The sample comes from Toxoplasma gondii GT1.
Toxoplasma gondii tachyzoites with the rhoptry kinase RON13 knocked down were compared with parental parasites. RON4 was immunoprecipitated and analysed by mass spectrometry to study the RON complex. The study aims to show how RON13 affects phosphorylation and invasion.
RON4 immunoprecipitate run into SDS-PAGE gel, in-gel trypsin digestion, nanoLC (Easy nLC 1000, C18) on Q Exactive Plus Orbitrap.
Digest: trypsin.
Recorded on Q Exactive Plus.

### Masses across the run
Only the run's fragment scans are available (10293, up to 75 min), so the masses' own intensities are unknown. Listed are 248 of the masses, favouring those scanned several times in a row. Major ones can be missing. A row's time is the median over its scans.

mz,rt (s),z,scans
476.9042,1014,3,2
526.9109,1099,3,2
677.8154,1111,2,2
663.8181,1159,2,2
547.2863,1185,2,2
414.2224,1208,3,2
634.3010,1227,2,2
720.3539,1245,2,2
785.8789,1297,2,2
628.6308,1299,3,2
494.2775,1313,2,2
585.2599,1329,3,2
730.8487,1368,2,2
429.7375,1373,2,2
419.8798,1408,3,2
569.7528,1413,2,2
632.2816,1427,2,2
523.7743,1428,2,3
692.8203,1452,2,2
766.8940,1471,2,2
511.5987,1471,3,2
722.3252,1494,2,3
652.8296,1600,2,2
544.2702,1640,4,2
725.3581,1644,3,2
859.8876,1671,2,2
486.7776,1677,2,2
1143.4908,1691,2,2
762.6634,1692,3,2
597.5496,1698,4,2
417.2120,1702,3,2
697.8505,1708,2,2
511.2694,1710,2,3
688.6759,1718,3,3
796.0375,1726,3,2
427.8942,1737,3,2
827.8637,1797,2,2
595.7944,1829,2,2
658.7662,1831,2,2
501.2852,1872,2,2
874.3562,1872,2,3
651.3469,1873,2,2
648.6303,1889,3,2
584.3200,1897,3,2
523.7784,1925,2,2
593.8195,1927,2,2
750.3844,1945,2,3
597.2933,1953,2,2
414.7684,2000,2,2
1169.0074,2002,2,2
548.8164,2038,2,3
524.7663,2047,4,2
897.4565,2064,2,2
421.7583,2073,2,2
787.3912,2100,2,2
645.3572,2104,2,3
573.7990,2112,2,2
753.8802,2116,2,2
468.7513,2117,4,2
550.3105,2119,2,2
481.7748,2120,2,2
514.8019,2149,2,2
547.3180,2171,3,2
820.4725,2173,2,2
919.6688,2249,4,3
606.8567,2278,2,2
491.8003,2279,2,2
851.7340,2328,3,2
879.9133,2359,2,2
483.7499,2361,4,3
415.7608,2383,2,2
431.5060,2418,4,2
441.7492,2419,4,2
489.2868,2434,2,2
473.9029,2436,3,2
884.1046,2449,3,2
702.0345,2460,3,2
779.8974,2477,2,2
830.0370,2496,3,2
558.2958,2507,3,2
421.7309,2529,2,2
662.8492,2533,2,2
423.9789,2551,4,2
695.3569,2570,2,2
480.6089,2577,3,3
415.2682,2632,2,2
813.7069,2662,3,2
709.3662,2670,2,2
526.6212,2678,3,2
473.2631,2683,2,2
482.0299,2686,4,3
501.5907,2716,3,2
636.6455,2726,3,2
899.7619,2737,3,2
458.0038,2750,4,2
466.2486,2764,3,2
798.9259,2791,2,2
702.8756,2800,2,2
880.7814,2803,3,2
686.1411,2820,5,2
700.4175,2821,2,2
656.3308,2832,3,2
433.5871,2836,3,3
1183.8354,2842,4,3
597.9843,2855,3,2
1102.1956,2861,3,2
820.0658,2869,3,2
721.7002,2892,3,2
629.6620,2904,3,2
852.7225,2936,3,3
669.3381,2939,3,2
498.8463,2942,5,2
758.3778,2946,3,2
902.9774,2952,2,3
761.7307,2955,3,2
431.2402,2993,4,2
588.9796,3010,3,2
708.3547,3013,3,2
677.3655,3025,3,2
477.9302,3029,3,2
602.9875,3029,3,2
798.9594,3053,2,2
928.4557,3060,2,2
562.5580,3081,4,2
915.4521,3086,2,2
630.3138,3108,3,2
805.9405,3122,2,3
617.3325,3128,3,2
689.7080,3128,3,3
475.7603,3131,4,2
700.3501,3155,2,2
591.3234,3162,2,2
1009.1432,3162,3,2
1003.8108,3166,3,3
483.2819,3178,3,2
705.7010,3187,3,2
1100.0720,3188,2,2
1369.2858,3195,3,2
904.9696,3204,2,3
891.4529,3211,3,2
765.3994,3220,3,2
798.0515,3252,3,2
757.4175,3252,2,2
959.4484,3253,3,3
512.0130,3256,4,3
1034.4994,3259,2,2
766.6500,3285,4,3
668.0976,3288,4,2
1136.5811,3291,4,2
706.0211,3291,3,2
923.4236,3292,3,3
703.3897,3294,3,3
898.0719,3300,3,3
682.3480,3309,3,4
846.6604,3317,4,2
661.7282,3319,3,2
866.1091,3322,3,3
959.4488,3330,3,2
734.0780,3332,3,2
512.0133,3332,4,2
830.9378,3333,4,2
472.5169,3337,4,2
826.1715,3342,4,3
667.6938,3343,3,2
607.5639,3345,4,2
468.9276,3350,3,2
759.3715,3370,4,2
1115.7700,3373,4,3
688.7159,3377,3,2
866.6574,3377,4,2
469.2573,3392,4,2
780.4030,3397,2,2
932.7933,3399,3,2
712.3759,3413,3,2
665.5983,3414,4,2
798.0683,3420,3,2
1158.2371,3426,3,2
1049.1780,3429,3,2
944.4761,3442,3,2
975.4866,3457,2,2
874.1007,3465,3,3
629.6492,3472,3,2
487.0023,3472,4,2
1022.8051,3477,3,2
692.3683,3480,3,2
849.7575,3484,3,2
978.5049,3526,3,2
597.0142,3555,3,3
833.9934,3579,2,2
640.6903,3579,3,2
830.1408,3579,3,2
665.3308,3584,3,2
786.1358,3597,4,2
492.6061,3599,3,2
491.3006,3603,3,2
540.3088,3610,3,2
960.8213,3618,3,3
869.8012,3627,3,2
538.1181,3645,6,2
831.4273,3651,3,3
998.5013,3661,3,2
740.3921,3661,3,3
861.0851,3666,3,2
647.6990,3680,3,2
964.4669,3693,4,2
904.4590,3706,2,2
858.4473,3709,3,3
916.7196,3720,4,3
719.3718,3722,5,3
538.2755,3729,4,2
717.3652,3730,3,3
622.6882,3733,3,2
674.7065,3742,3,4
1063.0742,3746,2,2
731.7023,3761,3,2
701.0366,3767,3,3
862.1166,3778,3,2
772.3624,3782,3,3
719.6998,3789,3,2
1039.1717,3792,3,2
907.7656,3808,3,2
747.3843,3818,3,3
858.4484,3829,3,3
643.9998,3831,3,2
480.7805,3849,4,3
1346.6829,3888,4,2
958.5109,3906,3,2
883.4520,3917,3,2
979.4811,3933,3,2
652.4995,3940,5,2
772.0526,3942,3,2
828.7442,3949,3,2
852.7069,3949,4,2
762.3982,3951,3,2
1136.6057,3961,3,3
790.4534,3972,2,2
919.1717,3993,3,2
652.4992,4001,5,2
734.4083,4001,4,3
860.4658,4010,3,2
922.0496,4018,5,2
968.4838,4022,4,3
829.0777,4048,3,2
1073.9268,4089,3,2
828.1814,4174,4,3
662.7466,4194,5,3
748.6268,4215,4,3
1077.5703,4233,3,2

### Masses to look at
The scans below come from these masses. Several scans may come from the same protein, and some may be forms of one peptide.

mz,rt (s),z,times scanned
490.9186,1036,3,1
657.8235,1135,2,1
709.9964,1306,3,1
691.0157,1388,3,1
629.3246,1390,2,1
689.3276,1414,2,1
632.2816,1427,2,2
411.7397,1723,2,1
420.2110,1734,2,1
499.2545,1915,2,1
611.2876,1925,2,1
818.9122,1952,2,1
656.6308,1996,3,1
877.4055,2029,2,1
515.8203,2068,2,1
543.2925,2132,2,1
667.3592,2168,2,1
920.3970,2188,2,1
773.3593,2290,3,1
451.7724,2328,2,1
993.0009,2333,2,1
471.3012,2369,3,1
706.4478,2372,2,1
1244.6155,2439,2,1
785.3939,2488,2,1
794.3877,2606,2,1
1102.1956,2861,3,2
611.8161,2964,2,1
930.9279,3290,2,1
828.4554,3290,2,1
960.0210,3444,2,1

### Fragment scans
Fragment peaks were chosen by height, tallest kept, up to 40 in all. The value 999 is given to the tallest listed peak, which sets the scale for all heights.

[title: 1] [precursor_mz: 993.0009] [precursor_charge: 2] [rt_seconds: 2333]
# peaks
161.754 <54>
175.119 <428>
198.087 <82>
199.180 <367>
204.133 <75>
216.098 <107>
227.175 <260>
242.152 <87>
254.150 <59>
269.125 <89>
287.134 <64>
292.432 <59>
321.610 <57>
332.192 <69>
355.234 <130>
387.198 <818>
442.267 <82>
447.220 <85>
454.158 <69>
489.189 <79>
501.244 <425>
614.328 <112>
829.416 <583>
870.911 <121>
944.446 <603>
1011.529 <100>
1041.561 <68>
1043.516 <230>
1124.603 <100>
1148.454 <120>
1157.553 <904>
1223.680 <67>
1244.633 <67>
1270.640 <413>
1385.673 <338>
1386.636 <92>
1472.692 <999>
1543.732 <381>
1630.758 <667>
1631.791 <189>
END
Assigned peaks: 175.119 is y(1) +R; 387.198 is y(3) +PD; 501.244 is y(4) +N; 614.328 is y(5) +L; 829.416 is y(7) +SQ; 944.446 is y(8) +D; 1043.516 is y(9) +V; 1157.553 is y(10) +N; 1270.640 is y(11) +I; 1385.673 is y(12) +D; 1472.692 is y(13) +S; 1543.732 is y(14) +A; 1630.758 is y(15) +S; 227.175 is b(2) +LI; 355.234 is b(3) +Q; 442.267 is b(4) +S; 1041.561 is b(10); 870.911 is y(16)-18^2; 199.180 is a(2); 198.087 is QS-18 internal; 216.098 is QS internal; 242.152 is IQ internal; 269.125 is QSA-18 internal; 287.134 is QSA internal
Best hit: LIQSASDINVDSQLNPDR (99%)

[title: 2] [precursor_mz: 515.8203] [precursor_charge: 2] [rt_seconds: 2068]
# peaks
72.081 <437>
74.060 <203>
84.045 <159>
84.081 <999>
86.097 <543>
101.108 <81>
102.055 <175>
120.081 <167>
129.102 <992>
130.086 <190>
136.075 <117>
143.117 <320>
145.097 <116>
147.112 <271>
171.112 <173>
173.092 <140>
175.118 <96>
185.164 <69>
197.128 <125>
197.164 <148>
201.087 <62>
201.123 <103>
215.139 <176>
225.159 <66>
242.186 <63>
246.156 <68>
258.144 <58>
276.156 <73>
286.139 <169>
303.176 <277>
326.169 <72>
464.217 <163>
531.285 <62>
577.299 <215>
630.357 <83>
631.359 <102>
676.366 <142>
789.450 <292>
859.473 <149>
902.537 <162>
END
Assigned peaks: 147.112 is y(1) +K; 276.156 is y(2) +E; 464.217 is y(4) +GM; 577.299 is y(5) +I; 676.366 is y(6) +V; 789.450 is y(7) +L; 902.537 is y(8) +L; 242.186 is b(2) +KL; 129.102 is y(1)-18; 130.086 is y(1)-17; 258.144 is y(2)-18; 225.159 is b(2)-17; 101.108 is a(1); 72.081 is imm. V; 84.045 is imm. E-18; 84.081 is imm. K-17; 86.097 is imm. L/I; 102.055 is imm. E
Best hit: KLLVIGMEK (99%)

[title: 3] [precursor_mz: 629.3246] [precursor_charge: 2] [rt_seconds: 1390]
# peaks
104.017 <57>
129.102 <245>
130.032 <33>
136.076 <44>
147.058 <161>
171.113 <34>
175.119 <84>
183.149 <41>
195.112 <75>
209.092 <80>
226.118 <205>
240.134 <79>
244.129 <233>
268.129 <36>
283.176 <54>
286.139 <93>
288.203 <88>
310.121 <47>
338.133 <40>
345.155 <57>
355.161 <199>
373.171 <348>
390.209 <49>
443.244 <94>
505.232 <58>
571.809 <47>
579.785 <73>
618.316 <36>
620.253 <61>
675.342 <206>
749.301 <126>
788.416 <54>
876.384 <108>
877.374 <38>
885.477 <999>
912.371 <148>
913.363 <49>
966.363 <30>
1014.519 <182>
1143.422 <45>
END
Assigned peaks: 175.119 is y(1) +R; 288.203 is y(2) +I; 618.316 is y(5) +SNE; 675.342 is y(6) +G; 885.477 is y(8) +PI; 443.244 is y(8)^2; 1014.519 is y(9) +E; 571.809 is y(10)^2 +K; 244.129 is b(2) +DK; 373.171 is b(3) +E; 226.118 is b(2)-18; 355.161 is b(3)-18; 171.113 is IG internal
Best hit: DKEPIGSNEIR (99%)

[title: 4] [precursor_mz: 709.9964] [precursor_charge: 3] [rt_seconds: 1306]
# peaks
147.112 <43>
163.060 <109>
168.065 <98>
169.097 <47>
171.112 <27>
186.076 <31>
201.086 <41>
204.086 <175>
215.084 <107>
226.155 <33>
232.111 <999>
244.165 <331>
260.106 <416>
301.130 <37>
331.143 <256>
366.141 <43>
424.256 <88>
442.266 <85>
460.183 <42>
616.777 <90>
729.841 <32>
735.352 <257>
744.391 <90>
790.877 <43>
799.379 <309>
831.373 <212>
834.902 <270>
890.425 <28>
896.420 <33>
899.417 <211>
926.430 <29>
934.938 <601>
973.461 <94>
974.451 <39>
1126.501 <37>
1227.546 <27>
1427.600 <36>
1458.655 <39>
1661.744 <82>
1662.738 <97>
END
Assigned peaks: 147.112 is y(1) +K; 244.165 is y(2) +P; 442.266 is y(4) +PT; 744.391 is y(8); 973.461 is y(10) +ND; 735.352 is y(15)^2; 799.379 is y(17)^2 +GA; 834.902 is y(18)^2 +A; 899.417 is y(19)^2 +E; 934.938 is y(20)^2 +A; 260.106 is b(2) +C[Carbamidomethyl]V; 331.143 is b(3) +A; 460.183 is b(4) +E; 226.155 is y(2)-18; 424.256 is y(4)-18; 1227.546 is y(12)-17; 790.877 is y(17)-17^2; 890.425 is y(19)-18^2; 926.430 is y(20)-17^2; 232.111 is a(2); 169.097 is AP internal; 171.112 is VA internal; 201.086 is AE internal
Best hit: C[Carbamidomethyl]VAEAGAPAGRN[Deamidated]NDGSSAPTPK (65%); else C[Carbamidomethyl]VAEAGAPAGRNN[Deamidated]DGSSAPTPK (20%)
Localization is not certain.

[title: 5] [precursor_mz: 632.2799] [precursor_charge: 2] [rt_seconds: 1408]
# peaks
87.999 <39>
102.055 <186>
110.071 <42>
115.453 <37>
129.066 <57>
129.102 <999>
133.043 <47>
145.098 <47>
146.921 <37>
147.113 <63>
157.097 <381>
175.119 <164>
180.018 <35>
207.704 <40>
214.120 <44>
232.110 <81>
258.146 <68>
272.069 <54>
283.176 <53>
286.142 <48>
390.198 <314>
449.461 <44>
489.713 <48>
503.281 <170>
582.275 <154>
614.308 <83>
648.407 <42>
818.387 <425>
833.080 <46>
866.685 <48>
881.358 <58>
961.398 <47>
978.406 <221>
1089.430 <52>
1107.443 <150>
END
Assigned peaks: 147.113 is y(1) +K; 390.198 is y(4) +GGE; 503.281 is y(5) +L; 818.387 is y(8) +GEE; 978.406 is y(9) +C[Carbamidomethyl]; 489.713 is y(9)^2; 157.097 is b(2) +GV; 286.142 is b(3) +E; 614.308 is y(6)-18; 961.398 is y(9)-17; 129.102 is a(2); 258.146 is a(3); 102.055 is imm. E; 133.043 is imm. C(cam)
Best hit: GVEC[Carbamidomethyl]GEELGGEK (99%)

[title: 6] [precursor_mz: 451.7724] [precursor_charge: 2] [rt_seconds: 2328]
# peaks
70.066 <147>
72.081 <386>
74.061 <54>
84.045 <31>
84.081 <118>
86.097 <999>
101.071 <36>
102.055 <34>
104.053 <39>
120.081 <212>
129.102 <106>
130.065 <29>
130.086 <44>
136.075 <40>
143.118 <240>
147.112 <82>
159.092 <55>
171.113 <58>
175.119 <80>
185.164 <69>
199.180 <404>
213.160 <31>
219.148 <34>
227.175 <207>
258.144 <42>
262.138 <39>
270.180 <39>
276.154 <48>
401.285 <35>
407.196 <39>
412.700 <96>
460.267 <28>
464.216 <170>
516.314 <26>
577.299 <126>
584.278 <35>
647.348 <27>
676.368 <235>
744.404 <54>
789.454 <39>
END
Compared with scan 2, the neutral mass is about 128.10 Da lighter. Recurring here: that scan's y(1), y(2), y(4), y(5), y(6) and y(7).
Assigned peaks: 147.112 is y(1) +K; 276.154 is y(2) +E; 407.196 is y(3) +M; 464.216 is y(4) +G; 577.299 is y(5) +I; 676.368 is y(6) +V; 789.454 is y(7) +L; 227.175 is b(2) +LL; 129.102 is y(1)-18; 130.086 is y(1)-17; 258.144 is y(2)-18; 199.180 is a(2); 143.118 is IG-28 internal; 171.113 is IG internal; 185.164 is LV-28 internal; 213.160 is LV internal; 270.180 is VIG internal; 72.081 is imm. V; 84.045 is imm. E-18; 84.081 is imm. K-17; 86.097 is imm. L/I; 102.055 is imm. E; 104.053 is imm. M
Best hit: LLVIGMEK (99%)

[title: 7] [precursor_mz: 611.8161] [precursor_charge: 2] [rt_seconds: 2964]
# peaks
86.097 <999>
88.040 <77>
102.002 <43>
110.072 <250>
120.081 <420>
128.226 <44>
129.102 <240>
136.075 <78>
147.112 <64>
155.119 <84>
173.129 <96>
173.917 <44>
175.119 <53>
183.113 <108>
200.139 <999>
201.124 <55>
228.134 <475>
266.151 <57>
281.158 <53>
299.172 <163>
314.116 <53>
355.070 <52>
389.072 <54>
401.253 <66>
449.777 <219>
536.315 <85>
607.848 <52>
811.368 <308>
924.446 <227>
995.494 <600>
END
Assigned peaks: 175.119 is y(1) +R; 536.315 is y(4) +FLT; 811.368 is y(6) +C[Carbamidomethyl]D; 924.446 is y(7) +L; 995.494 is y(8) +A; 228.134 is b(2) +NI; 299.172 is b(3) +A; 281.158 is b(3)-18; 200.139 is a(2); 86.097 is imm. L/I; 88.040 is imm. D; 120.081 is imm. F
Best hit: NIALC[Carbamidomethyl]DFLTR (99%)

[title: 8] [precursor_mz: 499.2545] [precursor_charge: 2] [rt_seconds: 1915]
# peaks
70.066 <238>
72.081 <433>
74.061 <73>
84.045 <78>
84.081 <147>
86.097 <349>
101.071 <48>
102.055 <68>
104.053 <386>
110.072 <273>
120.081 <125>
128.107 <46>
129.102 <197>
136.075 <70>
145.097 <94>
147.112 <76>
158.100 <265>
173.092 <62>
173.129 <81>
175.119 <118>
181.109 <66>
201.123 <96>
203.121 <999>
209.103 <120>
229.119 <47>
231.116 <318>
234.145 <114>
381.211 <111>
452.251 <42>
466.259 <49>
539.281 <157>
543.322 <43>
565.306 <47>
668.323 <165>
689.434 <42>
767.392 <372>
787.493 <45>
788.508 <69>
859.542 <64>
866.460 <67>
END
Assigned peaks: 147.112 is y(1) +K; 234.145 is y(2) +S; 381.211 is y(3) +F; 452.251 is y(4) +A; 539.281 is y(5) +S; 668.323 is y(6) +E; 767.392 is y(7) +V; 866.460 is y(8) +V; 231.116 is b(2) +MV; 129.102 is y(1)-18; 203.121 is a(2); 201.123 is VE-28 internal; 229.119 is VE internal; 72.081 is imm. V; 84.045 is imm. E-18; 84.081 is imm. K-17; 102.055 is imm. E; 104.053 is imm. M; 120.081 is imm. F
Best hit: MVVESAFSK (99%)

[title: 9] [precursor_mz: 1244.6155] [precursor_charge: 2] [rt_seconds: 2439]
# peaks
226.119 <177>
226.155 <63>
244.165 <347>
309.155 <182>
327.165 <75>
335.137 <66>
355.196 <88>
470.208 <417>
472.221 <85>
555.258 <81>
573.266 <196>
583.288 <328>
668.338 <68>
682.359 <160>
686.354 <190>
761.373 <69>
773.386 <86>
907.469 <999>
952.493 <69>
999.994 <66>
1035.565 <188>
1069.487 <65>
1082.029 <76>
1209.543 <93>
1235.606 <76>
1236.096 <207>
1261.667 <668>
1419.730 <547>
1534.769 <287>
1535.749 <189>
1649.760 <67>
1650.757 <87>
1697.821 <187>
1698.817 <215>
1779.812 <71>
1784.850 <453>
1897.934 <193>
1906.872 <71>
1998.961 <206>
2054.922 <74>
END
Assigned peaks: 470.208 is y(3) +C[Carbamidomethyl]YK; 583.288 is y(4) +L; 682.359 is y(5) +V; 907.469 is y(7) +PQ; 1035.565 is y(8) +K; 1261.667 is y(10) +PE; 1419.730 is y(12) +GT; 1534.769 is y(13) +D; 1697.821 is y(14) +Y; 1784.850 is y(15) +S; 1897.934 is y(16) +L; 999.994 is y(17)^2 +T; 226.119 is b(3) +GPA; 327.165 is b(4) +T; 1069.487 is b(10); 309.155 is b(4)-18; 472.221 is b(5)-18; 573.266 is b(6)-18; 686.354 is b(7)-18; 773.386 is b(8)-18; 1209.543 is b(12)-18; 1235.606 is prec-18^2; 1236.096 is prec-17^2; 226.155 is KP internal; 355.196 is PEK internal; 1698.817 is y(14) isotope
Best hit: GPATYTLSYDGTPEKPQVLC[Carbamidomethyl]YK (90%)

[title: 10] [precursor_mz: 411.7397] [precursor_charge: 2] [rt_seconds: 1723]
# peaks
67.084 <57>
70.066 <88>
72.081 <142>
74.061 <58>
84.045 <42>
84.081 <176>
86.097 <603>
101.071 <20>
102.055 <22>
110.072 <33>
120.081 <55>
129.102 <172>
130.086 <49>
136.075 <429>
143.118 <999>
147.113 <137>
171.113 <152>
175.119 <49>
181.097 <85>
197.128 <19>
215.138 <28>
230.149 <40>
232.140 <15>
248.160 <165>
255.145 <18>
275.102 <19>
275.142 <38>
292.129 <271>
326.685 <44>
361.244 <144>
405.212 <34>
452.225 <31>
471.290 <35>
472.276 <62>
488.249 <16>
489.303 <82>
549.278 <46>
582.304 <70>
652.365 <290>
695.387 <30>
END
Assigned peaks: 147.113 is y(1) +K; 248.160 is y(2) +T; 361.244 is y(3) +I; 489.303 is y(4) +Q; 652.365 is y(5) +Y; 326.685 is y(5)^2; 171.113 is b(2) +GL; 129.102 is y(1)-18; 130.086 is y(1)-17; 230.149 is y(2)-18; 471.290 is y(4)-18; 472.276 is y(4)-17; 143.118 is a(2); 197.128 is IT-18 internal; 215.138 is IT internal; 292.129 is YQ internal; 405.212 is LYQ internal; 74.061 is imm. T; 84.045 is imm. Q-17; 84.081 is imm. K-17; 86.097 is imm. L/I; 101.071 is imm. Q; 136.075 is imm. Y
Best hit: GLYQITK (99%)

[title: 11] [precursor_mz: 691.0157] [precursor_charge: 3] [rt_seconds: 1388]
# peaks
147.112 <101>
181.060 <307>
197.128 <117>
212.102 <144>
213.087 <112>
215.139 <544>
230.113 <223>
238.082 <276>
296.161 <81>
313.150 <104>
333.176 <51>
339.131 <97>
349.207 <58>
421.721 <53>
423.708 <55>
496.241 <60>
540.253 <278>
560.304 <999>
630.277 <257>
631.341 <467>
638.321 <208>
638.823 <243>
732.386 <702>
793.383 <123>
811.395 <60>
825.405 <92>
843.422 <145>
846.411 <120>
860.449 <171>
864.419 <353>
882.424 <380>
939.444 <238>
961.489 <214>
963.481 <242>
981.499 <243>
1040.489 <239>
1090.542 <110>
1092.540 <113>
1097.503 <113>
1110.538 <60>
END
Assigned peaks: 147.112 is y(1) +K; 349.207 is y(3) +TT; 560.304 is y(5) +PN; 631.341 is y(6) +A; 732.386 is y(7) +T; 860.449 is y(8) +Q; 961.489 is y(9) +T; 1090.542 is y(10) +E; 811.395 is b(8); 882.424 is b(9) +A; 981.499 is b(10) +V; 1110.538 is b(11) +E; 843.422 is y(8)-17; 421.721 is y(8)-18^2; 296.161 is b(3)-18; 793.383 is b(8)-18; 864.419 is b(9)-18; 963.481 is b(10)-18; 1092.540 is b(11)-18; 215.139 is a(2); 212.102 is PN internal; 230.113 is TQ internal; 313.150 is PNT internal
Best hit: EIAASHTTAVETQTAPNTTK (99%)

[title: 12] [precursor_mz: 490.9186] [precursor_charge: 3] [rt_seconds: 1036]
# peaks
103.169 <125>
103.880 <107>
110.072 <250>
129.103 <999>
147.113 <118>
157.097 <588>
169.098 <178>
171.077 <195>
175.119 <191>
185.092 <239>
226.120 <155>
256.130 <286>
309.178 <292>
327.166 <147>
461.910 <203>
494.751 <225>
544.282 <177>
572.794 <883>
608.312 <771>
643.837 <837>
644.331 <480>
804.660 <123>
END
Assigned peaks: 175.119 is y(1) +R; 309.178 is y(5)^2; 494.751 is y(10)^2; 544.282 is y(11)^2 +V; 572.794 is y(12)^2 +G; 608.312 is y(13)^2 +A; 643.837 is y(14)^2 +A; 461.910 is y(15)^3 +P; 185.092 is b(2) +SP; 256.130 is b(3) +A; 327.166 is b(4) +A; 157.097 is a(2); 169.098 is PA internal
Best hit: SPAAGVAGGADASQRR (90%)

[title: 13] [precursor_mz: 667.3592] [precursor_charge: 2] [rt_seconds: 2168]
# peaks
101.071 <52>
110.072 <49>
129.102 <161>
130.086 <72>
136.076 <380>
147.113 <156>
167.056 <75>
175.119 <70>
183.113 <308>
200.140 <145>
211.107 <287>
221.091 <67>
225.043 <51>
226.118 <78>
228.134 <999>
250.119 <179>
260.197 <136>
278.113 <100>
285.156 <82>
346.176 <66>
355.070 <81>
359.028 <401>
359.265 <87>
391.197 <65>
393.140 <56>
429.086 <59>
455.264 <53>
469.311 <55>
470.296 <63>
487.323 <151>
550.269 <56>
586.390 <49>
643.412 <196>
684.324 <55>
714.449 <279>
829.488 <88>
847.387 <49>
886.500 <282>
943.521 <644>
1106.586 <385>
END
Assigned peaks: 147.113 is y(1) +K; 260.197 is y(2) +L; 359.265 is y(3) +V; 487.323 is y(4) +Q; 586.390 is y(5) +V; 643.412 is y(6) +G; 714.449 is y(7) +A; 886.500 is y(9) +GD; 943.521 is y(10) +G; 1106.586 is y(11) +Y; 228.134 is b(2) +LN; 391.197 is b(3) +Y; 847.387 is b(9); 129.102 is y(1)-18; 130.086 is y(1)-17; 469.311 is y(4)-18; 470.296 is y(4)-17; 211.107 is b(2)-17; 200.140 is a(2); 221.091 is YG internal; 250.119 is NY-28 internal; 278.113 is NY internal; 285.156 is GVQ internal; 393.140 is YGGD internal; 101.071 is imm. Q; 136.076 is imm. Y
Best hit: LNYGGDAGVQVLK (99%)

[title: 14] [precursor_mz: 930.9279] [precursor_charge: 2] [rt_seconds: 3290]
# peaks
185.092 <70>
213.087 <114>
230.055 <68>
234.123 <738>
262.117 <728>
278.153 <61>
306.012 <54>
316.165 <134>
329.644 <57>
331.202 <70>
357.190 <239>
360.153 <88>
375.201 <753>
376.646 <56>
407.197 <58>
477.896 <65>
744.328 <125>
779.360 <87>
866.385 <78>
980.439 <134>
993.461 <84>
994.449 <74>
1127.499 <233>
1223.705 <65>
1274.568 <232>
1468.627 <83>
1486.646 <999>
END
Assigned peaks: 278.153 is y(2) +MK; 407.197 is y(3) +E; 779.360 is y(7); 866.385 is y(8) +S; 980.439 is y(9) +N; 1127.499 is y(10) +F; 1274.568 is y(11) +F; 1486.646 is y(13) +PD; 262.117 is b(2) +NF; 375.201 is b(3) +L; 1468.627 is y(13)-18; 357.190 is b(3)-18; 234.123 is a(2); 185.092 is PD-28 internal; 213.087 is PD internal; 360.153 is PDF internal
Best hit: NFLPDFFNSGSVEEMK (99%)

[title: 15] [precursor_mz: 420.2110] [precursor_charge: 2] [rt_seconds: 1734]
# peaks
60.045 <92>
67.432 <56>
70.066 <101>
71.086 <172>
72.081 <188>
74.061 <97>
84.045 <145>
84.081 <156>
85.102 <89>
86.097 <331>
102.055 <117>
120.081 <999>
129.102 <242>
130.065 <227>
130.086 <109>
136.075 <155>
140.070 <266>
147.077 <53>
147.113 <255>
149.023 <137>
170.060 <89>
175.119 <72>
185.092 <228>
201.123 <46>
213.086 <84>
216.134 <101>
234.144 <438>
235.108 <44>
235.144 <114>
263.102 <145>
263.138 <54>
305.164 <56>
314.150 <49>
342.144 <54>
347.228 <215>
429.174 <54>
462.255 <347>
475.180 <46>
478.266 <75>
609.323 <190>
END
Assigned peaks: 147.113 is y(1) +K; 234.144 is y(2) +S; 347.228 is y(3) +L; 462.255 is y(4) +D; 609.323 is y(5) +F; 305.164 is y(5)^2; 129.102 is y(1)-18; 130.086 is y(1)-17; 216.134 is y(2)-18; 213.086 is b(2)-18; 475.180 is b(4)-18; 102.055 is a(1); 201.123 is LS internal; 235.108 is FD-28 internal; 263.102 is FD internal; 60.045 is imm. S; 74.061 is imm. T; 84.045 is imm. E-18; 84.081 is imm. K-17; 86.097 is imm. L/I; 120.081 is imm. F
Best hit: ETFDLSK (99%)

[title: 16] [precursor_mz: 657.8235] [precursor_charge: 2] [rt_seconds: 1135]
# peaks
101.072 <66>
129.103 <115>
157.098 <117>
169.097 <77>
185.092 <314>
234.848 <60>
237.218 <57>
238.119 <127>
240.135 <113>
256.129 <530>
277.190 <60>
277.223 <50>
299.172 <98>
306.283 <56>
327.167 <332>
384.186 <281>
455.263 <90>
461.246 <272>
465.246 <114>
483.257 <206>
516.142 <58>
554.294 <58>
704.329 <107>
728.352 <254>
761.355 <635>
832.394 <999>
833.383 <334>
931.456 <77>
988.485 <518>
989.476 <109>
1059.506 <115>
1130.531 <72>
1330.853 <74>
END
Compared with scan 12, this peptide measures about 156.10 Da lighter. Shared peaks include scan 12's b(2), b(3) and b(4).
Assigned peaks: 461.246 is y(4); 704.329 is y(7) +GAD; 761.355 is y(8) +G; 832.394 is y(9) +A; 931.456 is y(10) +V; 988.485 is y(11) +G; 1059.506 is y(12) +A; 185.092 is b(2) +SP; 256.129 is b(3) +A; 327.167 is b(4) +A; 384.186 is b(5) +G; 483.257 is b(6) +V; 554.294 is b(7) +A; 238.119 is b(3)-18; 465.246 is b(6)-18; 157.098 is a(2); 299.172 is a(4); 455.263 is a(6); 169.097 is PA internal; 240.135 is PAA internal; 101.072 is imm. Q
Best hit: SPAAGVAGGADASQR (99%)

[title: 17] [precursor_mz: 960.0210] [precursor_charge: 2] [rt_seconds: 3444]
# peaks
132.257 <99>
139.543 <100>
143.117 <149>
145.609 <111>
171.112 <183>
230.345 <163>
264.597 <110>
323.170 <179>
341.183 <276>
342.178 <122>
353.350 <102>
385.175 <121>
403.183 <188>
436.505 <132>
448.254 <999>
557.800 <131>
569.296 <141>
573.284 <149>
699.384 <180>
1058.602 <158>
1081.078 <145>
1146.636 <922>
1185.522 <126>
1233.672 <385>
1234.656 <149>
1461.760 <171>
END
Assigned peaks: 448.254 is y(4); 1146.636 is y(10); 1233.672 is y(11) +S; 1461.760 is y(13) +DI; 171.112 is b(2) +AV; 573.284 is b(6); 341.183 is b(4)-18; 143.117 is a(2); 342.178 is INN internal; 403.183 is TSVD internal; 699.384 is PFINNL internal
Best hit: AVTSVDISPFINNLPFGK (90%)

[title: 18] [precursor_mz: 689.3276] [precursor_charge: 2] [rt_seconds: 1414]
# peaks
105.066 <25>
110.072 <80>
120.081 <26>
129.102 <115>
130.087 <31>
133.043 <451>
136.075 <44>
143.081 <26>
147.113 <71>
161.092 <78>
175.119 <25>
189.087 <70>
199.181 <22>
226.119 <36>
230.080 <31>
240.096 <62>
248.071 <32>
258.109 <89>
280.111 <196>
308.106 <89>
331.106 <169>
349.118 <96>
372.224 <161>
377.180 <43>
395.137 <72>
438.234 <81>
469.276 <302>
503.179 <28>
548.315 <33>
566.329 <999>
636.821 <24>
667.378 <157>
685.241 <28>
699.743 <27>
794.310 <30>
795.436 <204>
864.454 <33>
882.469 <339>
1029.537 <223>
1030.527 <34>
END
Assigned peaks: 147.113 is y(1) +K; 372.224 is y(3) +PQ; 469.276 is y(4) +P; 566.329 is y(5) +P; 667.378 is y(6) +T; 795.436 is y(8) +GA; 882.469 is y(9) +S; 1029.537 is y(10) +F; 189.087 is b(2) +TS; 349.118 is b(3) +C[Carbamidomethyl]; 129.102 is y(1)-18; 130.087 is y(1)-17; 864.454 is y(9)-18; 331.106 is b(3)-18; 794.310 is b(8)-18; 161.092 is a(2); 226.119 is PQ internal; 248.071 is SC[Carbamidomethyl] internal; 280.111 is C[Carbamidomethyl]F-28 internal; 308.106 is C[Carbamidomethyl]F internal; 395.137 is SC[Carbamidomethyl]F internal; 120.081 is imm. F; 133.043 is imm. C(cam)
Best hit: TSC[Carbamidomethyl]FSGATPPPQK (99%)

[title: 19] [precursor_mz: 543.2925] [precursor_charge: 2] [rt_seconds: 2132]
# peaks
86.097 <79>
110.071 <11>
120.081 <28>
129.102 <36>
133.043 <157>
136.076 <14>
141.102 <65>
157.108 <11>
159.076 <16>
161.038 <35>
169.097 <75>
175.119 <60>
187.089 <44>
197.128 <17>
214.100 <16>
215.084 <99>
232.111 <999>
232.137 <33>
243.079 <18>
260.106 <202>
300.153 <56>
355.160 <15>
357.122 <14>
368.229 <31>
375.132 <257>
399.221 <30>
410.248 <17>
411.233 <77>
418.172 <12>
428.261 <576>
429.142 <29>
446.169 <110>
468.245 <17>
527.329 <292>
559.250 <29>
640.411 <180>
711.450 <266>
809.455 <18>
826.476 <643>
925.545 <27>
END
Assigned peaks: 175.119 is y(1) +R; 232.137 is y(2) +G; 428.261 is y(4) +PV; 527.329 is y(5) +V; 640.411 is y(6) +L; 711.450 is y(7) +A; 826.476 is y(8) +D; 925.545 is y(9) +V; 260.106 is b(2) +C[Carbamidomethyl]V; 375.132 is b(3) +D; 446.169 is b(4) +A; 559.250 is b(5) +L; 157.108 is y(1)-18; 410.248 is y(4)-18; 411.233 is y(4)-17; 809.455 is y(8)-17; 357.122 is b(3)-18; 133.043 is a(1); 232.111 is a(2); 418.172 is a(4); 197.128 is VP internal; 300.153 is DAL internal; 399.221 is VDAL internal; 86.097 is imm. L/I
Best hit: C[Carbamidomethyl]VDALVPVGR (99%)

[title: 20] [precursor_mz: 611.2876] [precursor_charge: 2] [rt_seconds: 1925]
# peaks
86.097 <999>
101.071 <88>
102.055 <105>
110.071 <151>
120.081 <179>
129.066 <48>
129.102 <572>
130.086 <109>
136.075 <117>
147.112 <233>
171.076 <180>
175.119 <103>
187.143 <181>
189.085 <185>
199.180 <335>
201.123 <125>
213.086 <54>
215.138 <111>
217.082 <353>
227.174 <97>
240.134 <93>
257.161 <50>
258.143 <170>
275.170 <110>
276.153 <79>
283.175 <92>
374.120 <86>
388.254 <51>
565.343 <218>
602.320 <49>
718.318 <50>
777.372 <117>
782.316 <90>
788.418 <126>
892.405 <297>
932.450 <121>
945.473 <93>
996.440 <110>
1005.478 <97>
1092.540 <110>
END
Assigned peaks: 147.112 is y(1) +K; 275.170 is y(2) +Q; 388.254 is y(3) +I; 777.372 is y(6) +EEM; 892.405 is y(7) +D; 1005.478 is y(8) +I; 217.082 is b(2) +TD; 129.102 is y(1)-18; 130.086 is y(1)-17; 257.161 is y(2)-18; 258.143 is y(2)-17; 189.085 is a(2); 374.120 is DEE internal; 86.097 is imm. L/I; 101.071 is imm. Q; 102.055 is imm. E
Best hit: TDIDEEMIQK (99%)

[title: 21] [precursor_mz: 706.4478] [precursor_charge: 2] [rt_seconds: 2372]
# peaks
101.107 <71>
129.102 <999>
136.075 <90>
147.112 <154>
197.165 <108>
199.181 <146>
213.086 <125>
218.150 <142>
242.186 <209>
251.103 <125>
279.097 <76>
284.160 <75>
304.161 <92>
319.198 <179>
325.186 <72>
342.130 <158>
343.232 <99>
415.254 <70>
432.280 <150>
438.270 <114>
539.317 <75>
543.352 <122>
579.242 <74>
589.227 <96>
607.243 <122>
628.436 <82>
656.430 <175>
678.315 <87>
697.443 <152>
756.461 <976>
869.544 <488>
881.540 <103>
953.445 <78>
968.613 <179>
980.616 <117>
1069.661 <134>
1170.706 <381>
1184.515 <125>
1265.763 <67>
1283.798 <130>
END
Assigned peaks: 147.112 is y(1) +K; 218.150 is y(2) +A; 319.198 is y(3) +T; 432.280 is y(4) +L; 756.461 is y(8); 869.544 is y(9) +L; 968.613 is y(10) +V; 1069.661 is y(11) +T; 1170.706 is y(12) +T; 1283.798 is y(13) +L; 242.186 is b(2) +KL; 343.232 is b(3) +T; 543.352 is b(5) +TV; 656.430 is b(6) +L; 881.540 is b(9) +PGA; 980.616 is b(10) +V; 129.102 is y(1)-18; 415.254 is y(4)-17; 101.107 is a(1); 628.436 is a(6); 697.443 is prec-18^2; 325.186 is PGAV internal; 438.270 is PGAVL internal; 539.317 is PGAVLT internal
Best hit: KLTTVLPGAVLTAK (99%)

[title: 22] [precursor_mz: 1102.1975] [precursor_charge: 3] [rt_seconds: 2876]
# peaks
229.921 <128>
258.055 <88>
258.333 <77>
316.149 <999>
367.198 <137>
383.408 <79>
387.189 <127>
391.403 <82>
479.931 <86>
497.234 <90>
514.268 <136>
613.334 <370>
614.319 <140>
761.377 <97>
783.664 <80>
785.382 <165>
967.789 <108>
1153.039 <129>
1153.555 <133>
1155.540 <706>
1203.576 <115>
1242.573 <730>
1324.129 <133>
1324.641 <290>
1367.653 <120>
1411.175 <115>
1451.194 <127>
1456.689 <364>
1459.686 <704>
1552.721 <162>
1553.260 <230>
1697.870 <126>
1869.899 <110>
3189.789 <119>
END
Assigned peaks: 367.198 is y(3) +YGK; 514.268 is y(4) +F; 613.334 is y(5) +V; 785.382 is y(7) +GD; 1155.540 is y(11); 1242.573 is y(12) +S; 1456.689 is y(14) +TI; 1697.870 is y(16) +KL; 1869.899 is y(18) +GD; 1153.039 is y(21)^2 +FQC[Carbamidomethyl]; 1324.129 is y(25)^2; 1367.653 is y(26)^2 +S; 1411.175 is y(27)^2 +S; 1459.686 is y(28)^2 +P; 1552.721 is y(30)^2 +DA; 316.149 is b(3) +TVD; 387.189 is b(4) +A; 497.234 is y(4)-17; 1451.194 is y(28)-17^2; 1324.641 is y(25)^2 isotope
Best hit: TVDAPSSGSVVFQC[Carbamidomethyl]GDKLTISPSGEGDVFYGK (99%)

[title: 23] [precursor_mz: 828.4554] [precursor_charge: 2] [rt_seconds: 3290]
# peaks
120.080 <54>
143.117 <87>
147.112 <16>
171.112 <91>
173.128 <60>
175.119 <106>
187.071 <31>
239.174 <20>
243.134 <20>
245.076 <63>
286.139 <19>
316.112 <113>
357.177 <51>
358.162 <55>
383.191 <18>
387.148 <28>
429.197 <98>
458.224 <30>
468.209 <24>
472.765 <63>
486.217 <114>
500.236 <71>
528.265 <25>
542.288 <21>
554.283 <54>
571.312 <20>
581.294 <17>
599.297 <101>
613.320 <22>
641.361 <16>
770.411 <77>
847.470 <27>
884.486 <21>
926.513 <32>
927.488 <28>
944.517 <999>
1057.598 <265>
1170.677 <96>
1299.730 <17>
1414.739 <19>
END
Assigned peaks: 175.119 is y(1) +R; 847.470 is y(7); 944.517 is y(8) +P; 472.765 is y(8)^2; 1057.598 is y(9) +L; 1170.677 is y(10) +I; 1299.730 is y(11) +E; 1414.739 is y(12) +D; 171.112 is b(2) +AV; 357.177 is b(4) +AD; 486.217 is b(5) +E; 599.297 is b(6) +I; 926.513 is y(8)-18; 927.488 is y(8)-17; 641.361 is y(11)-18^2; 468.209 is b(5)-18; 581.294 is b(6)-18; 143.117 is a(2); 458.224 is a(5); 187.071 is AD internal; 243.134 is EI internal; 245.076 is DE internal; 286.139 is VAD internal; 316.112 is ADE internal; 358.162 is DEI internal; 429.197 is ADEI internal; 120.080 is imm. F
Best hit: AVADEILPPSFLLDR (99%)

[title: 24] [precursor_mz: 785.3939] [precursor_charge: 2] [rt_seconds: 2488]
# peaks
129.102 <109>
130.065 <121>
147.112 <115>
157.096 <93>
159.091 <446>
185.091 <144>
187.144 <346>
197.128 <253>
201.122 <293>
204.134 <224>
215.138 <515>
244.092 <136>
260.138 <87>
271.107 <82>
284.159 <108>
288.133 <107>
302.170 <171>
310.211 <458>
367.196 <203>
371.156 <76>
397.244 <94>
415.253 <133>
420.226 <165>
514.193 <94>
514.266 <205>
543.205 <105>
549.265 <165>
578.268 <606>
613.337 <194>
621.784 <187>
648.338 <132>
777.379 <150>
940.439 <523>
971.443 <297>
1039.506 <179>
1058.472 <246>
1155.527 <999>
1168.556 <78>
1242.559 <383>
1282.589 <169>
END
Compared with scan 22, the neutral mass is about 1734.80 Da lighter. Shared peaks include that scan's y(3), y(4), y(5), y(11) and y(12).
Assigned peaks: 147.112 is y(1) +K; 204.134 is y(2) +G; 367.196 is y(3) +Y; 514.266 is y(4) +F; 613.337 is y(5) +V; 971.443 is y(9); 1058.472 is y(10) +S; 1155.527 is y(11) +P; 578.268 is y(11)^2; 1242.559 is y(12) +S; 621.784 is y(12)^2; 215.138 is b(2) +LT; 415.253 is b(4) +IS; 129.102 is y(1)-18; 197.128 is b(2)-18; 310.211 is b(3)-18; 397.244 is b(4)-18; 187.144 is a(2); 157.096 is SP-28 internal; 185.091 is SP internal; 201.122 is IS internal; 244.092 is GEG internal; 284.159 is TIS-18 internal; 302.170 is TIS internal; 371.156 is PSGE internal; 543.205 is PSGEGD internal
Best hit: LTISPSGEGDVFYGK (99%)

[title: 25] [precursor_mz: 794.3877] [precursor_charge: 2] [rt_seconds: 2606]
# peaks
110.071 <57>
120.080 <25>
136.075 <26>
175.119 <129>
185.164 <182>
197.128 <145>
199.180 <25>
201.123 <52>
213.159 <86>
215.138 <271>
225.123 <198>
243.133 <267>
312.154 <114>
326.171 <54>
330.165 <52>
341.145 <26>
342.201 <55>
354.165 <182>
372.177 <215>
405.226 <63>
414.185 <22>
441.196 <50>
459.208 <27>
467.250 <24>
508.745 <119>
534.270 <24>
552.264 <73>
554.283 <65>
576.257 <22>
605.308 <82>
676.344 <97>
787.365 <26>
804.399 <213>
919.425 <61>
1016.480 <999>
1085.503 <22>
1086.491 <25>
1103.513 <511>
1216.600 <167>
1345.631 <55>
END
Assigned peaks: 175.119 is y(1) +R; 405.226 is y(3) +MV; 534.270 is y(4) +E; 605.308 is y(5) +A; 676.344 is y(6) +A; 804.399 is y(7) +Q; 919.425 is y(8) +D; 1016.480 is y(9) +P; 508.745 is y(9)^2; 1103.513 is y(10) +S; 552.264 is y(10)^2; 1216.600 is y(11) +L; 1345.631 is y(12) +E; 243.133 is b(2) +EL; 372.177 is b(3) +E; 787.365 is y(7)-17; 1085.503 is y(10)-18; 1086.491 is y(10)-17; 225.123 is b(2)-18; 354.165 is b(3)-18; 467.250 is b(4)-18; 554.283 is b(5)-18; 215.138 is a(2); 201.123 is LS internal; 312.154 is ELS-18 internal; 330.165 is ELS internal; 341.145 is PDQ internal
Best hit: ELELSPDQAAEMVR (99%)

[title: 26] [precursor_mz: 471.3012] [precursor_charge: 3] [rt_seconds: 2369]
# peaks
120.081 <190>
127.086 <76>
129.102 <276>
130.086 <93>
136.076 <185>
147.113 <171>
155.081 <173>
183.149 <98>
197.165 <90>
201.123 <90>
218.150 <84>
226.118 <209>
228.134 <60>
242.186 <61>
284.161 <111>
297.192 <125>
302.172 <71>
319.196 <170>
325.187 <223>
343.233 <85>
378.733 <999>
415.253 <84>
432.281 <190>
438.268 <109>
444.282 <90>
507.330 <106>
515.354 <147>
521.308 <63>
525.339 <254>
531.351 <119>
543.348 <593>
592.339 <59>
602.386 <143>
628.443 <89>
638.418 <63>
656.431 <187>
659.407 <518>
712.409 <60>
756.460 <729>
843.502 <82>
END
The same neutral mass as scan 21, in a different charge state and at about the same time. Shared peaks include scan 21's b(3), b(5), b(6), y(1), y(2), y(3), y(4) and y(8).
Assigned peaks: 147.113 is y(1) +K; 218.150 is y(2) +A; 319.196 is y(3) +T; 432.281 is y(4) +L; 531.351 is y(5) +V; 602.386 is y(6) +A; 659.407 is y(7) +G; 756.460 is y(8) +P; 378.733 is y(8)^2; 242.186 is b(2) +KL; 343.233 is b(3) +T; 444.282 is b(4) +T; 543.348 is b(5) +V; 656.431 is b(6) +L; 129.102 is y(1)-18; 130.086 is y(1)-17; 201.123 is y(2)-17; 302.172 is y(3)-17; 415.253 is y(4)-17; 525.339 is b(5)-18; 638.418 is b(6)-18; 515.354 is a(5); 127.086 is PG-28 internal; 155.081 is PG internal; 226.118 is PGA internal; 228.134 is GAV internal; 325.187 is PGAV internal; 438.268 is PGAVL internal
Best hit: KLTTVLPGAVLTAK (99%)

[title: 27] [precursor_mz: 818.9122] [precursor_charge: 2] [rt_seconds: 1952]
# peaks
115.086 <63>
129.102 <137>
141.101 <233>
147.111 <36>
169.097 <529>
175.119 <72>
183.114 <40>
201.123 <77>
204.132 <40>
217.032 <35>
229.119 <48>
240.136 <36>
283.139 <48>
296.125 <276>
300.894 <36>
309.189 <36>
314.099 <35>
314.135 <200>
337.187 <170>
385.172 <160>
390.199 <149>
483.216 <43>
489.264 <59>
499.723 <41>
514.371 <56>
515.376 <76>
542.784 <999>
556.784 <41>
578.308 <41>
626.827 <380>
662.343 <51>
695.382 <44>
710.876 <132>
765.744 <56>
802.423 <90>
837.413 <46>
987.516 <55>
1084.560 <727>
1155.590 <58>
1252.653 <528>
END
Assigned peaks: 147.111 is y(1) +K; 204.132 is y(2) +G; 390.199 is y(4) +GE; 489.264 is y(5) +V; 802.423 is y(8) +AEL; 987.516 is y(10) +GQ; 1084.560 is y(11) +P; 542.784 is y(11)^2; 1155.590 is y(12) +A; 578.308 is y(12)^2; 1252.653 is y(13) +P; 626.827 is y(13)^2; 662.343 is y(14)^2 +A; 710.876 is y(15)^2 +P; 314.135 is b(3) +DTP; 385.172 is b(4) +A; 129.102 is y(1)-18; 296.125 is b(3)-18; 141.101 is PA-28 internal; 169.097 is PA internal; 240.136 is APA internal; 283.139 is PGQ internal; 337.187 is PAPA internal; 483.216 is PGQAE internal
Best hit: DTPAPAPGQAELVGEGK (99%)

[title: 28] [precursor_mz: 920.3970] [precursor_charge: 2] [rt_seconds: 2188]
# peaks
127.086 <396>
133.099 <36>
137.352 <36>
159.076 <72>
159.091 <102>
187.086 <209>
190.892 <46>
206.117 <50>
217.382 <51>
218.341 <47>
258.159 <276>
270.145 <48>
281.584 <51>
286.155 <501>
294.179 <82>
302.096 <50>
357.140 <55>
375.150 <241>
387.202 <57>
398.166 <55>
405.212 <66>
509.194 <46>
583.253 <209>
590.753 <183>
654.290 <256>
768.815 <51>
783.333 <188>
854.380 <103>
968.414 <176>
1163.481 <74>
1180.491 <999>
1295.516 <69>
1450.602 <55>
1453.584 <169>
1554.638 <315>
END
Assigned peaks: 294.179 is y(2) +FK; 583.253 is y(4) +C[Carbamidomethyl]E; 654.290 is y(5) +A; 783.333 is y(6) +E; 968.414 is y(8) +NA; 1180.491 is y(10) +PD; 590.753 is y(10)^2; 1295.516 is y(11) +D; 1453.584 is y(13) +GT; 1554.638 is y(14) +T; 286.155 is b(2) +VW; 387.202 is b(3) +T; 405.212 is y(3)-18; 768.815 is y(14)-18^2; 258.159 is a(2); 159.076 is TG internal; 375.150 is TGTD internal; 398.166 is PDNA internal; 159.091 is imm. W
Best hit: VWTGTDPDNAEAC[Carbamidomethyl]EFK (99%)

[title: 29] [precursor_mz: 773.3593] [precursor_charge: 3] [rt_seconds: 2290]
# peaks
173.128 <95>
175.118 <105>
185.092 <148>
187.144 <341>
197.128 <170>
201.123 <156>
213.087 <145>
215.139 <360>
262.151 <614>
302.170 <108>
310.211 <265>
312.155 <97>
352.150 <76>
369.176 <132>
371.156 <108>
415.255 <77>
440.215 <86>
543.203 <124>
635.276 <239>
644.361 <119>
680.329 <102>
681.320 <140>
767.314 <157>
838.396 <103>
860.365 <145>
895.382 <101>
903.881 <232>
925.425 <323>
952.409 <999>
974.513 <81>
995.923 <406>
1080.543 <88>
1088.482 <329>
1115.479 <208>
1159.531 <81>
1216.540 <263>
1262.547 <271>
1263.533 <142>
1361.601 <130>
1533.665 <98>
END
Against scan 24, this peptide measures about 748.28 Da heavier. Recurring here: scan 24's b(2) and b(4). Moved by the same mass: scan 24's y(1) to 895.382 (y(7) here), y(2) to 952.409 (y(8) here), y(3) to 1115.479 (y(9) here), y(4) to 1262.547 (y(10) here), y(5) to 1361.601 (y(11) here).
Assigned peaks: 175.118 is y(1) +R; 262.151 is y(2) +S; 895.382 is y(7); 952.409 is y(8) +G; 1115.479 is y(9) +Y; 1262.547 is y(10) +F; 1361.601 is y(11) +V; 1533.665 is y(13) +GD; 860.365 is y(15)^2 +GE; 903.881 is y(16)^2 +S; 995.923 is y(18)^2 +SP; 215.139 is b(2) +LT; 415.255 is b(4) +IS; 197.128 is b(2)-18; 310.211 is b(3)-18; 187.144 is a(2); 173.128 is IS-28 internal; 185.092 is SP internal; 201.123 is IS internal; 302.170 is TIS internal; 371.156 is PSGE internal; 543.203 is PSGEGD internal
Best hit: LTISPSGEGDVFYGKEC[Carbamidomethyl]TDSR (99%)
Another precursor seems to contribute: ETVGAYSYEELER [z=2] - 838.396 is y(6); 925.425 is y(7); 1088.482 is y(8); 1159.531 is y(9); 1216.540 is y(10)

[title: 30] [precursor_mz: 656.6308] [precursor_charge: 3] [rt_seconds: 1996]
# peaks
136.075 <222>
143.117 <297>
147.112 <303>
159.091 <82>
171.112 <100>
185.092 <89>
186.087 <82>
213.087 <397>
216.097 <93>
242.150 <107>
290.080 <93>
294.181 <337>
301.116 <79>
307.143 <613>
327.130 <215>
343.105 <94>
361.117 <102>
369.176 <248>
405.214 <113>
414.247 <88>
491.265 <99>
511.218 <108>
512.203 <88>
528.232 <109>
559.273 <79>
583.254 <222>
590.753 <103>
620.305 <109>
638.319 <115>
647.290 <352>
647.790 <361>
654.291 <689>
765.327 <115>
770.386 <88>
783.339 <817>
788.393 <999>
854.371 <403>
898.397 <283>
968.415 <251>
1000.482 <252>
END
Compared with scan 28, the neutral mass is about 128.09 Da heavier. Shared peaks include that scan's y(2), y(4), y(5), y(6), y(8) and y(10)^2. Moved by the same mass: scan 28's b(2) to 414.247 (b(3) here).
Assigned peaks: 147.112 is y(1) +K; 294.181 is y(2) +F; 583.254 is y(4) +C[Carbamidomethyl]E; 654.291 is y(5) +A; 783.339 is y(6) +E; 854.371 is y(7) +A; 968.415 is y(8) +N; 590.753 is y(10)^2 +PD; 414.247 is b(3) +KVW; 788.393 is b(7); 1000.482 is b(9) +PD; 405.214 is y(3)-18; 765.327 is y(6)-18; 770.386 is b(7)-18; 185.092 is DP-28 internal; 213.087 is DP internal; 290.080 is C[Carbamidomethyl]E internal; 327.130 is PDN internal; 343.105 is EAC[Carbamidomethyl]-18 internal; 361.117 is EAC[Carbamidomethyl] internal; 159.091 is imm. W
Best hit: KVWTGTDPDNAEAC[Carbamidomethyl]EFK (99%)
Another precursor seems to contribute: QGDIDYEAIC[Carbamidomethyl]K [z=2] - 186.087 is b(2); 301.116 is b(3); 307.143 is y(2); 491.265 is y(4); 620.305 is y(5); 898.397 is y(7)

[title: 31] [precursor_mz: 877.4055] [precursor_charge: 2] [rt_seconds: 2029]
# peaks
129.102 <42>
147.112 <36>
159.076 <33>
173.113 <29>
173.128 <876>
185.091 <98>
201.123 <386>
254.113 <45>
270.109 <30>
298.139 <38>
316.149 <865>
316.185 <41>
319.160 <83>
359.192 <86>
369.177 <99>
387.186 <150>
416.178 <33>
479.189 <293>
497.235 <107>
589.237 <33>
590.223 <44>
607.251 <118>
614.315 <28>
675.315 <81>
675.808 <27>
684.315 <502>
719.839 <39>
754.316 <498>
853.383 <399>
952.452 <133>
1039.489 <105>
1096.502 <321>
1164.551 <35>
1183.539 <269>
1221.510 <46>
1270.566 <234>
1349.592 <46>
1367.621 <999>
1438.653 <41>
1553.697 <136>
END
Compared with scan 22, this peptide measures about 1550.77 Da lighter. Recurring here: scan 22's b(3) and b(4). Shifted by that mass, divided by the ion's charge: scan 22's y(28)^2 to 684.315 (y(13)^2 here).
Assigned peaks: 147.112 is y(1) +K; 319.160 is y(3) +GD; 479.189 is y(4) +C[Carbamidomethyl]; 607.251 is y(5) +Q; 754.316 is y(6) +F; 853.383 is y(7) +V; 952.452 is y(8) +V; 1039.489 is y(9) +S; 1096.502 is y(10) +G; 1183.539 is y(11) +S; 1270.566 is y(12) +S; 1367.621 is y(13) +P; 684.315 is y(13)^2; 1438.653 is y(14) +A; 719.839 is y(14)^2; 1553.697 is y(15) +D; 201.123 is b(2) +TV; 316.149 is b(3) +D; 387.186 is b(4) +A; 129.102 is y(1)-18; 589.237 is y(5)-18; 590.223 is y(5)-17; 675.315 is y(13)-18^2; 675.808 is y(13)-17^2; 298.139 is b(3)-18; 369.177 is b(4)-18; 173.128 is a(2); 359.192 is a(4); 185.091 is PS internal; 416.178 is PSSGS internal
Best hit: TVDAPSSGSVVFQC[Carbamidomethyl]GDK (99%)

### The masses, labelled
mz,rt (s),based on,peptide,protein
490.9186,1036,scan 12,SPAAGVAGGADASQRR,Protein phosphatase 2C domain-containing protein (S7VVP7)
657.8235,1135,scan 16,SPAAGVAGGADASQR,Protein phosphatase 2C domain-containing protein (S7VVP7)
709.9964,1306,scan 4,C[Carbamidomethyl]VAEAGAPAGRN[Deamidated]NDGSSAPTPK (site uncertain),SAG-related sequence SRS34A (A0A125YVU5)
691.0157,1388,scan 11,EIAASHTTAVETQTAPNTTK,Putative ATPase (S7V2G3)
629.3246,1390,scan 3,DKEPIGSNEIR,Alba 1 (A0A125YMA6)
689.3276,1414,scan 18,TSC[Carbamidomethyl]FSGATPPPQK,MA3 domain-containing protein (A0A125YUI3)
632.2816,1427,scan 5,GVEC[Carbamidomethyl]GEELGGEK,FFD and TFG box motifs protein (A0A125YUH5)
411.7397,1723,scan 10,GLYQITK,Alba 1 (A0A125YMA6)
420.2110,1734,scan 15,ETFDLSK,MA3 domain-containing protein (A0A125YUI3)
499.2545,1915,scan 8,MVVESAFSK,MA3 domain-containing protein (A0A125YUI3)
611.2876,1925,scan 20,TDIDEEMIQK,MA3 domain-containing protein (A0A125YUI3)
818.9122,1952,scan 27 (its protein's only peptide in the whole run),DTPAPAPGQAELVGEGK,N-acetyltransferase B complex (NatB) non catalytic subunit (S7UV91) (rests on one peptide)
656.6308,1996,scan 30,KVWTGTDPDNAEAC[Carbamidomethyl]EFK,MA3 domain-containing protein (A0A125YUI3)
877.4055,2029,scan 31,TVDAPSSGSVVFQC[Carbamidomethyl]GDK,SAG-related sequence SRS34A (A0A125YVU5)
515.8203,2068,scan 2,KLLVIGMEK,MA3 domain-containing protein (A0A125YUI3)
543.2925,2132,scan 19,C[Carbamidomethyl]VDALVPVGR,ATP synthase subunit alpha (S7UU80)
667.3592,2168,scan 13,LNYGGDAGVQVLK,MA3 domain-containing protein (A0A125YUI3)
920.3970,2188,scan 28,VWTGTDPDNAEAC[Carbamidomethyl]EFK,MA3 domain-containing protein (A0A125YUI3)
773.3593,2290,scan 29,LTISPSGEGDVFYGKEC[Carbamidomethyl]TDSR,SAG-related sequence SRS34A (A0A125YVU5)
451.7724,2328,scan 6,LLVIGMEK,MA3 domain-containing protein (A0A125YUI3)
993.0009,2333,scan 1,LIQSASDINVDSQLNPDR,MA3 domain-containing protein (A0A125YUI3)
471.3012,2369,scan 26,KLTTVLPGAVLTAK,SAG-related sequence SRS34A (A0A125YVU5)
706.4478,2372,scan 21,KLTTVLPGAVLTAK,SAG-related sequence SRS34A (A0A125YVU5)
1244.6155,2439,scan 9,GPATYTLSYDGTPEKPQVLC[Carbamidomethyl]YK,SAG-related sequence SRS34A (A0A125YVU5)
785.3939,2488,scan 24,LTISPSGEGDVFYGK,SAG-related sequence SRS34A (A0A125YVU5)
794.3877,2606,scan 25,ELELSPDQAAEMVR,MA3 domain-containing protein (A0A125YUI3)
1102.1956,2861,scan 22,TVDAPSSGSVVFQC[Carbamidomethyl]GDKLTISPSGEGDVFYGK,SAG-related sequence SRS34A (A0A125YVU5)
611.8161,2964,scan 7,NIALC[Carbamidomethyl]DFLTR,Putative ATPase (S7V2G3)
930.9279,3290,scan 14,NFLPDFFNSGSVEEMK,MA3 domain-containing protein (A0A125YUI3)
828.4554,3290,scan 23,AVADEILPPSFLLDR,MA3 domain-containing protein (A0A125YUI3)
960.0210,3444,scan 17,AVTSVDISPFINNLPFGK,Putative ATPase (S7V2G3)

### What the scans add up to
- Scans 1, 2, 6, 8, 13, 14, 15, 18, 20, 23, 25, 28 and 30: 13 peptides of MA3 domain-containing protein (TGGT1_286750, A0A125YUI3). These scans cover residues 60-72, 96-102, 160-177, 234-249, 267-275, 332-346, 349-361, 381-397, 422-444 and 466-475 of its 515 residues.
- Scans 3 and 10: 2 peptides of Alba 1 (TGGT1_221380, A0A125YMA6). These scans cover residues 10-20 and 71-77 of its 247 residues.
- Scans 4, 9, 21, 22, 24, 26, 29 and 31: 7 peptides of SAG-related sequence SRS34A (TGGT1_271050, A0A125YVU5). These scans cover residues 44-95 and 102-145 of its 186 residues.
- Scans 7, 11 and 17: 3 peptides of Putative ATPase (TGGT1_255350, S7V2G3). These scans cover residues 198-207, 434-451 and 563-582 of its 731 residues.
- Scans 12 and 16: 2 peptides of Protein phosphatase 2C domain-containing protein (TGGT1_267100, S7VVP7). These scans cover residues 447-462 of its 909 residues.